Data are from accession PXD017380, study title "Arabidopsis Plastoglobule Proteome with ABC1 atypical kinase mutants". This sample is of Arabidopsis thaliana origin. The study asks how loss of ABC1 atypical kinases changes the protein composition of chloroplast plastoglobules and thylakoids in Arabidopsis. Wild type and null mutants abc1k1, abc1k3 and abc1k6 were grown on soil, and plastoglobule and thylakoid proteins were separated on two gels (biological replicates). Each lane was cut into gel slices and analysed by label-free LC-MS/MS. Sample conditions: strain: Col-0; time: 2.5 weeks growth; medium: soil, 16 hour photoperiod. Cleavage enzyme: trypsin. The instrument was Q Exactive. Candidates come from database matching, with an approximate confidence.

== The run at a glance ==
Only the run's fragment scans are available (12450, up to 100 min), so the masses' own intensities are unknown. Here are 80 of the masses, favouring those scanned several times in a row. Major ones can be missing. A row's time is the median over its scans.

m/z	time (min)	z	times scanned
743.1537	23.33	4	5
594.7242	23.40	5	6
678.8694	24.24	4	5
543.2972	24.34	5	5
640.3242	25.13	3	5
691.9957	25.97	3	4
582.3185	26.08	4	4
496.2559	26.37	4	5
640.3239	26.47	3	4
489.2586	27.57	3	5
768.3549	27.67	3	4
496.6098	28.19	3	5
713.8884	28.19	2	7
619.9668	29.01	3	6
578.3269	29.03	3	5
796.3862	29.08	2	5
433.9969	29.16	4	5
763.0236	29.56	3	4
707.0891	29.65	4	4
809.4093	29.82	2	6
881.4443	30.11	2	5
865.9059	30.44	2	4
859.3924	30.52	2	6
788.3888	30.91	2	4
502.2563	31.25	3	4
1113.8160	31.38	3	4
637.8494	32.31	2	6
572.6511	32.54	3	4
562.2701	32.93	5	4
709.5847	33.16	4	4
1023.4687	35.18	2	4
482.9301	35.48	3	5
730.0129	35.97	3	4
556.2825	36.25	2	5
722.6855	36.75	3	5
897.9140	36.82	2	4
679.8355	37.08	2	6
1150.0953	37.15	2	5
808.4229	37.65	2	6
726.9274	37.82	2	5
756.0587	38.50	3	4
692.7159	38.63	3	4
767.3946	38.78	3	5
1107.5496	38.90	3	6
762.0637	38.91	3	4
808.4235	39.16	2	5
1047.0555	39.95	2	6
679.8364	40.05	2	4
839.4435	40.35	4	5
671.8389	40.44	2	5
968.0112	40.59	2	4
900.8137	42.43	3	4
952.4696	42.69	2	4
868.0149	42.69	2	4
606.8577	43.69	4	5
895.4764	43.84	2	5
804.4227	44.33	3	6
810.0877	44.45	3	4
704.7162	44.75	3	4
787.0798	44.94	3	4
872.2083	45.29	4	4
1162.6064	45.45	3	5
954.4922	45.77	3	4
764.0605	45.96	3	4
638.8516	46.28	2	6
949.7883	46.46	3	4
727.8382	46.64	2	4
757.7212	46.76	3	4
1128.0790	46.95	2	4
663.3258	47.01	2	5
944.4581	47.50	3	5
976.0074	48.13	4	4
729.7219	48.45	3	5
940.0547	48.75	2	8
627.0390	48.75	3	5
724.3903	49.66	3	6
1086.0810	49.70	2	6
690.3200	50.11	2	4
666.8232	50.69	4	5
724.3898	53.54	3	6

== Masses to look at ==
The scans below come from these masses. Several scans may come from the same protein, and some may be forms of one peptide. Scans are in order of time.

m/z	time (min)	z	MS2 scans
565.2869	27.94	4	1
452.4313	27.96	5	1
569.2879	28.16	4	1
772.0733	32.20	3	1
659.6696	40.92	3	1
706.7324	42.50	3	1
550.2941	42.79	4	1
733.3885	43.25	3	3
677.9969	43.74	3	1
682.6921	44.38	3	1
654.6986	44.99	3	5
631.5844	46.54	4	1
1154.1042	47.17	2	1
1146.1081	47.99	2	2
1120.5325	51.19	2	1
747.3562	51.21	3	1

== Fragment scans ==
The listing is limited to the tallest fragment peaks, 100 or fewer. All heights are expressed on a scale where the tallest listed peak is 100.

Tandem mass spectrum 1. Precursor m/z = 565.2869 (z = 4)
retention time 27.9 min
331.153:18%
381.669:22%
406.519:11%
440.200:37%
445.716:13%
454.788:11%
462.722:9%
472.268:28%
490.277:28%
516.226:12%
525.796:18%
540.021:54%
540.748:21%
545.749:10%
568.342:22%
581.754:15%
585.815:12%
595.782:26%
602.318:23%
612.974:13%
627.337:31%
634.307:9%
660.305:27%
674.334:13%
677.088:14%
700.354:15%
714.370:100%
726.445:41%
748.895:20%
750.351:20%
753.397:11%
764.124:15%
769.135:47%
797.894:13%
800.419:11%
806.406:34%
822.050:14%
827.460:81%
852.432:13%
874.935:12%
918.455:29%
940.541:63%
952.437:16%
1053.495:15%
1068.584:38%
ID: THAISHDAGYHQLISHW[Oxidation]LR
Certainty: 0.70
Next best: anything else 0.30
Assigned peaks: 440.20 (b12+++), 445.72 (b9++), 472.27 (y3-H2O), 490.28 (y3), 525.80 (y8-H2O++), 595.78 (b11++), 627.34 (y4), 714.37 (y5), 748.90 (y12++), 797.89 (y13-NH3++), 806.41 (y13++), 827.46 (y6), 874.94 (y14++), 918.46 (y15++), 940.54 (y7), 1053.50 (b10), 1068.58 (y8)

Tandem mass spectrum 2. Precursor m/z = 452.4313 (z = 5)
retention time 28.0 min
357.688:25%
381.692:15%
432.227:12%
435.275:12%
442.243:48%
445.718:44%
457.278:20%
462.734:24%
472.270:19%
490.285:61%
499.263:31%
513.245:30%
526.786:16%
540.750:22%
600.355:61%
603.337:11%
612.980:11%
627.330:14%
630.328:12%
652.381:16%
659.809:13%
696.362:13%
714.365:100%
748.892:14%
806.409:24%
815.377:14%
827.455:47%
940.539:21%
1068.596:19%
ID: THAISHDAGYHQLISHW[Oxidation]LR
Certainty: 0.70
Next best: anything else 0.30
Assigned peaks: 357.69 (y5++), 445.72 (b9++), 472.27 (y3-H2O), 490.29 (y3), 603.34 (y9++), 627.33 (y4), 659.81 (b12++), 696.36 (y5-H2O), 714.37 (y5), 748.89 (y12++), 806.41 (y13++), 815.38 (b8-H2O), 827.46 (y6), 940.54 (y7), 1068.60 (y8)

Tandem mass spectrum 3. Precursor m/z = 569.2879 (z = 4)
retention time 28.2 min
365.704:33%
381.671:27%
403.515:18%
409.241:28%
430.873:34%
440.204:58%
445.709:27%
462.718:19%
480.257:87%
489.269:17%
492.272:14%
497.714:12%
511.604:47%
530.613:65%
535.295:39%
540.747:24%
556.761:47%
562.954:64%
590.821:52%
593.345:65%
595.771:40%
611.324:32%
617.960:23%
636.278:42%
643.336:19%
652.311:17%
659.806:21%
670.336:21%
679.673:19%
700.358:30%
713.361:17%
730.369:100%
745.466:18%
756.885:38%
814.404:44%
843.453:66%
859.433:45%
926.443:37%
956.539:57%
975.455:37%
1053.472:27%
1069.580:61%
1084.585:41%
ID: THAISHDAGYHQLISHW[Dioxidation]LR
Certainty: 0.85
Next best: anything else 0.15
Assigned peaks: 440.20 (b12+++), 445.71 (b9++), 595.77 (b11++), 611.32 (y9++), 617.96 (y15+++), 643.34 (y4), 659.81 (b12++), 730.37 (y5), 756.89 (y12++), 814.40 (y13++), 843.45 (y6), 926.44 (y15++), 956.54 (y7), 1053.47 (b10), 1084.59 (y8)

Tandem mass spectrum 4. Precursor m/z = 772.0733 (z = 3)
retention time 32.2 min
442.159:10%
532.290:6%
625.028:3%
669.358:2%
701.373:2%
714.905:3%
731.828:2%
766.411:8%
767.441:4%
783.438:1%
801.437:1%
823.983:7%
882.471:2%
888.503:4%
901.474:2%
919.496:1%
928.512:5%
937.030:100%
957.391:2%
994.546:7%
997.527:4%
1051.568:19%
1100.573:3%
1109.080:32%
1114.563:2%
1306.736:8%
ID: PDNDPELARPVIGGLTHPYPR
Certainty: 0.99
Assigned peaks: 442.16 (b4), 532.29 (y4), 669.36 (y5), 767.44 (y14++), 823.98 (y15++), 888.50 (y16++), 928.51 (y17-NH3++), 937.03 (y17++), 994.55 (y18++), 997.53 (y9), 1051.57 (y19++), 1100.57 (y20-NH3++), 1109.08 (y20++), 1306.74 (y12)

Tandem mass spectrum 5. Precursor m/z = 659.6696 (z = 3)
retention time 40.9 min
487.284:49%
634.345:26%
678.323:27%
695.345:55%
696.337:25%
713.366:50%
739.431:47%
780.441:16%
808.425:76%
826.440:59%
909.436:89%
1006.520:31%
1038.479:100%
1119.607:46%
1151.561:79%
ID: QSLVNGGGIIETC[Propionamide]FWPGK
Certainty: 0.40
Next best: anything else 0.60
Assigned peaks: 634.35 (y5), 695.35 (b8-H2O), 696.34 (b8-NH3), 713.37 (b8), 808.43 (b9-H2O), 826.44 (b9), 909.44 (y7), 1038.48 (y8), 1151.56 (y9)

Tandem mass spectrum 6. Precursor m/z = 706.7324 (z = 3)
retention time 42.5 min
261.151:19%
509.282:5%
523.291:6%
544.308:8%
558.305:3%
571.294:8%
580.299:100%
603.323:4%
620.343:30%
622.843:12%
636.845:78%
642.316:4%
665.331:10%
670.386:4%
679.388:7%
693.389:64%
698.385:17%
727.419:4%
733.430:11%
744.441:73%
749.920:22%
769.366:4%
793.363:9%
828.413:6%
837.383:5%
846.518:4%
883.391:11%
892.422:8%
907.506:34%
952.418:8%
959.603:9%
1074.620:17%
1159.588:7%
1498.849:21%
ID: RLFVLDYHDLLLPYVNK
Certainty: 0.99
Assigned peaks: 261.15 (y2), 523.29 (y4), 571.29 (b9-H2O++), 580.30 (b9++), 603.32 (y5-NH3), 620.34 (y5), 636.85 (b10++), 693.39 (b11++), 727.42 (b6-NH3), 733.43 (y6), 744.44 (b6), 749.92 (b12++), 846.52 (y7), 907.51 (b7), 959.60 (y8), 1074.62 (y9), 1159.59 (b9), 1498.85 (b12)

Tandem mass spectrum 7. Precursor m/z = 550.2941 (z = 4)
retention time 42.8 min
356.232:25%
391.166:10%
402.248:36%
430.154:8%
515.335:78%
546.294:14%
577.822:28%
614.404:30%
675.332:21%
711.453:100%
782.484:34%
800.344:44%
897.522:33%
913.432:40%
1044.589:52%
ID: ALGEAQDDILQFDAPVLINR
Certainty: 0.90
Assigned peaks: 356.23 (y6++), 391.17 (int QFD), 402.25 (y3), 515.34 (y4), 577.82 (y10-H2O++), 614.40 (y5), 711.45 (y6), 782.48 (y7), 800.34 (b8), 897.52 (y8), 913.43 (b9), 1044.59 (y9)

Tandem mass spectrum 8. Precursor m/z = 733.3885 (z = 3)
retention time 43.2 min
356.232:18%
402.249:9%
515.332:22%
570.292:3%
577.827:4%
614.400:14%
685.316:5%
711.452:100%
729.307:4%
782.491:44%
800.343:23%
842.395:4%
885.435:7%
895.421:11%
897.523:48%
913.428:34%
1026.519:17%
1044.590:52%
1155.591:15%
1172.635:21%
Same neutral mass as scan 7, at another charge and at about the same time. Recurring here: that scan's y3, y4, y5, y6, y6++, y7, y8 and y9.
ID: ALGEAQDDILQFDAPVLINR
Certainty: 0.99
Assigned peaks: 356.23 (y6++), 402.25 (y3), 515.33 (y4), 570.29 (b6), 577.83 (y10-H2O++), 614.40 (y5), 685.32 (b7), 711.45 (y6), 782.49 (y7), 800.34 (b8), 885.44 (a9), 895.42 (b9-H2O), 897.52 (y8), 913.43 (b9), 1026.52 (b10), 1044.59 (y9), 1172.64 (y10)

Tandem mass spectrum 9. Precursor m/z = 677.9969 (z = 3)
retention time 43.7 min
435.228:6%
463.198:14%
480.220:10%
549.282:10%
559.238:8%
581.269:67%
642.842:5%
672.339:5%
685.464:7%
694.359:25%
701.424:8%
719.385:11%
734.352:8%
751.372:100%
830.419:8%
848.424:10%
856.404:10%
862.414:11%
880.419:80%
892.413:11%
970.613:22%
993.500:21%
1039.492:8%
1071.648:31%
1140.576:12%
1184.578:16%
ID: GYITAQEEFLEGITW[Dioxidation]SR
Certainty: 0.85
Next best: anything else 0.15
Assigned peaks: 435.23 (b4), 463.20 (y3-NH3), 480.22 (y3), 581.27 (y4), 694.36 (y5), 734.35 (y6-NH3), 751.37 (y6), 862.41 (y7-H2O), 880.42 (y7), 892.41 (b8), 993.50 (y8), 1039.49 (b9), 1140.58 (y9)

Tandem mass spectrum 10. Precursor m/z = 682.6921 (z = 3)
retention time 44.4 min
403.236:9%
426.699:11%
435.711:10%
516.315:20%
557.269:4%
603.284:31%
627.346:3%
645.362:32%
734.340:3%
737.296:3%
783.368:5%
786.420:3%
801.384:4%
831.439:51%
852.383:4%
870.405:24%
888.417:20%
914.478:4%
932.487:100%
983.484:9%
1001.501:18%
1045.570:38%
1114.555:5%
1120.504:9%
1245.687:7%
ID: PAVYGDPTSLITWEIVER
Certainty: 0.99
Assigned peaks: 403.24 (y3), 516.32 (y4), 603.28 (b6), 627.35 (y5-H2O), 645.36 (y5), 783.37 (b8-H2O), 801.38 (b8), 831.44 (y6), 870.41 (b9-H2O), 888.42 (b9), 914.48 (y7-H2O), 932.49 (y7), 983.48 (b10-H2O), 1001.50 (b10), 1045.57 (y8), 1245.69 (y10)

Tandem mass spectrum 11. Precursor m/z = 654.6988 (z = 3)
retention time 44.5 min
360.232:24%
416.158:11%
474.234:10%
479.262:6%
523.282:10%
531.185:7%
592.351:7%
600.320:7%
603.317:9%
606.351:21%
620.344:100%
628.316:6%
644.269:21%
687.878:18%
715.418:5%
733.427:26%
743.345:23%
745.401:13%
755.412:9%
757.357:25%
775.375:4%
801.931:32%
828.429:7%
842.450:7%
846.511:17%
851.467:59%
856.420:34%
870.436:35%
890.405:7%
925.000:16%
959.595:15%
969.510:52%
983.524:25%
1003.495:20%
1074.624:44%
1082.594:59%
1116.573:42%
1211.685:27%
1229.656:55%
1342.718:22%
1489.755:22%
Compared with scan 6, the neutral mass is about 156.10 Da lighter. Shared peaks include that scan's y4, y5, y6, y7, y8 and y9. Moved by the same mass: scan 6's b9 to 1003.50 (b8 here).
ID: LFVLDYHDLLLPYVNK
Certainty: 0.99
Assigned peaks: 360.23 (b3), 416.16 (int DYH), 474.23 (int PYVN), 479.26 (int HDLL), 523.28 (y4), 531.19 (int DYHD), 603.32 (y5-NH3), 606.35 (y10++), 620.34 (y5), 687.88 (y11++), 733.43 (y6), 745.40 (y12++), 801.93 (b13++), 842.45 (b14-H2O++), 846.51 (y7), 851.47 (b14++), 925.00 (y15++), 959.60 (y8), 1003.50 (b8), 1074.62 (y9), 1116.57 (b9), 1211.69 (y10), 1229.66 (b10), 1489.76 (y12)

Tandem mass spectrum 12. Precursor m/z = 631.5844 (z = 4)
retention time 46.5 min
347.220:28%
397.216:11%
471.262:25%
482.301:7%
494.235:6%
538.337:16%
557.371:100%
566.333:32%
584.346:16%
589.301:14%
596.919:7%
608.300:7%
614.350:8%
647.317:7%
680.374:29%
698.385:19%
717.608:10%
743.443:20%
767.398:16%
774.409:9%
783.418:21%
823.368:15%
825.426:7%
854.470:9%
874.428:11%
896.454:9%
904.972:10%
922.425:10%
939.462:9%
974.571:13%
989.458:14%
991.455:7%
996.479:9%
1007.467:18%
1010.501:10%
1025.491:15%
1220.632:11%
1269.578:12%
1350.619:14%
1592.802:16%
ID: QTLAGLNPYSIQLVEEWPLISK, carrying an aluminium ion in place of three protons (+23.958 Da) at an undetermined site
Certainty: 0.40
Next best: anything else 0.60
Assigned peaks: 397.22 (b4-NH3), 471.26 (b5), 557.37 (y5), 566.33 (b6-H2O), 584.35 (b6), 589.30 (int PYSIQ), 680.37 (b7-H2O), 698.39 (b7), 743.44 (y6), 774.41 (y13-H2O++), 783.42 (y13++), 896.45 (y7), 904.97 (y15-NH3++), 1025.49 (y8), 1220.63 (y10-NH3)

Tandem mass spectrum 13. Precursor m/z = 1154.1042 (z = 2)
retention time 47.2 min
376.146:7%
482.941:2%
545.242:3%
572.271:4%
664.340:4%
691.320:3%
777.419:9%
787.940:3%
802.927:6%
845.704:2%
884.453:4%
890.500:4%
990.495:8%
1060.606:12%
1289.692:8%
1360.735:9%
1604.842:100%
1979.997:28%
ID: LTIPDYPFANDGLILW[Dioxidation]DAIK
Certainty: 0.35
Next best: anything else 0.65
Assigned peaks: 545.24 (int PFAND), 664.34 (y5), 777.42 (y6), 802.93 (y14++), 884.45 (y15++), 890.50 (y7), 990.50 (y17++), 1060.61 (y9), 1289.69 (y11), 1360.74 (y12), 1604.84 (y14), 1980.00 (y17)

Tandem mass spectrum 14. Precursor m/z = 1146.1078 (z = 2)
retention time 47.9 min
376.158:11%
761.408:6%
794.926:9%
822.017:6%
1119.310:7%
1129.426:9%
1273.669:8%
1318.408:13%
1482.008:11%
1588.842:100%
ID: LTIPDYPFANDGLILW[Oxidation]DAIK
Certainty: 0.35
Next best: anything else 0.65
Assigned peaks: 761.41 (y6), 794.93 (y14++), 1273.67 (y11), 1588.84 (y14)

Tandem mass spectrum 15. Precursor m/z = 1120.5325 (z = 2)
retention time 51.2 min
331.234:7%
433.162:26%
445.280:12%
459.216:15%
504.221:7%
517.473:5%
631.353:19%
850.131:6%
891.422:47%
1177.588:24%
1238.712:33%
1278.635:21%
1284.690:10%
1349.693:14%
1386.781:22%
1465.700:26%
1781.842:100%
ID: [Gln->pyro-Glu]-QVFTPGYDATSC[Carbamidomethyl]WLWNLAK
Certainty: 0.90
Assigned peaks: 331.23 (y3), 445.28 (y4), 631.35 (y5), 891.42 (y15++), 1177.59 (y9), 1278.64 (y10), 1349.69 (y11), 1781.84 (y15)

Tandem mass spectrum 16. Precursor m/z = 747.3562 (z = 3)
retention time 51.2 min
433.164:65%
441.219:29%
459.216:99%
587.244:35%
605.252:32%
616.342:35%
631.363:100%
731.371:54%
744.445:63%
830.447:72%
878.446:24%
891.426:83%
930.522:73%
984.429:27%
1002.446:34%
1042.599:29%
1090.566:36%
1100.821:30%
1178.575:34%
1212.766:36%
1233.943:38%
ID: [Gln->pyro-Glu]-QVFTPGYDATSC[Carbamidomethyl]WLWNLAK
Certainty: 0.90
Assigned peaks: 441.22 (b4-H2O), 459.22 (b4), 631.36 (y5), 744.45 (y6), 891.43 (y15++), 930.52 (y7), 1090.57 (y8)
Likely also present: MPTFFETFPVVLVDGDGIVR, charge 3, m/z 747.05; its peaks: 616.34 (y6), 731.37 (y7), 830.45 (y8), 1042.60 (y10)

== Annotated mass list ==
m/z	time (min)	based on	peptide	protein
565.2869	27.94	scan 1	THAISHDAGYHQLISHW[Oxidation]LR (uncertain)	LOX2, if the peptide is right
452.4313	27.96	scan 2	THAISHDAGYHQLISHW[Oxidation]LR (uncertain)	LOX2, if the peptide is right
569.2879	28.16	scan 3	THAISHDAGYHQLISHW[Dioxidation]LR	LOX2
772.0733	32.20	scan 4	PDNDPELARPVIGGLTHPYPR	LOX2
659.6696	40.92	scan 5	QSLVNGGGIIETC[Propionamide]FWPGK (only a guess)	LOX2, if the peptide is right
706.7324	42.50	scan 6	RLFVLDYHDLLLPYVNK	LOX2
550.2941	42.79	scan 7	ALGEAQDDILQFDAPVLINR	LOX2
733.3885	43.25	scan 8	ALGEAQDDILQFDAPVLINR	LOX2
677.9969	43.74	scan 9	GYITAQEEFLEGITW[Dioxidation]SR	LOX2
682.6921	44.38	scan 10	PAVYGDPTSLITWEIVER	LOX2
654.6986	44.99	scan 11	LFVLDYHDLLLPYVNK	LOX2
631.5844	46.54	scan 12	QTLAGLNPYSIQLVEEWPLISK with an aluminium ion in place of three protons (+23.958 Da) (unlocalised) (only a guess)	LOX2, if the peptide is right
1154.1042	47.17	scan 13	LTIPDYPFANDGLILW[Dioxidation]DAIK (only a guess)	LOX2, if the peptide is right
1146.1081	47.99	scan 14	LTIPDYPFANDGLILW[Oxidation]DAIK (only a guess)	LOX2, if the peptide is right
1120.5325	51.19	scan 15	[Gln->pyro-Glu]-QVFTPGYDATSC[Carbamidomethyl]WLWNLAK	LOX2
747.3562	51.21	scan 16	[Gln->pyro-Glu]-QVFTPGYDATSC[Carbamidomethyl]WLWNLAK	LOX2

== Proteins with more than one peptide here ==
- Scans 3, 4, 6, 7, 8, 9, 10, 11, 15 and 16: 8 peptides of Lipoxygenase 2, chloroplastic (LOX2, P38418). These scans cover residues 77-93, 252-272, 370-389, 427-444, 460-476 and 520-557 of its 896 residues. Scans 1, 2, 5, 12, 13 and 14 may belong here too.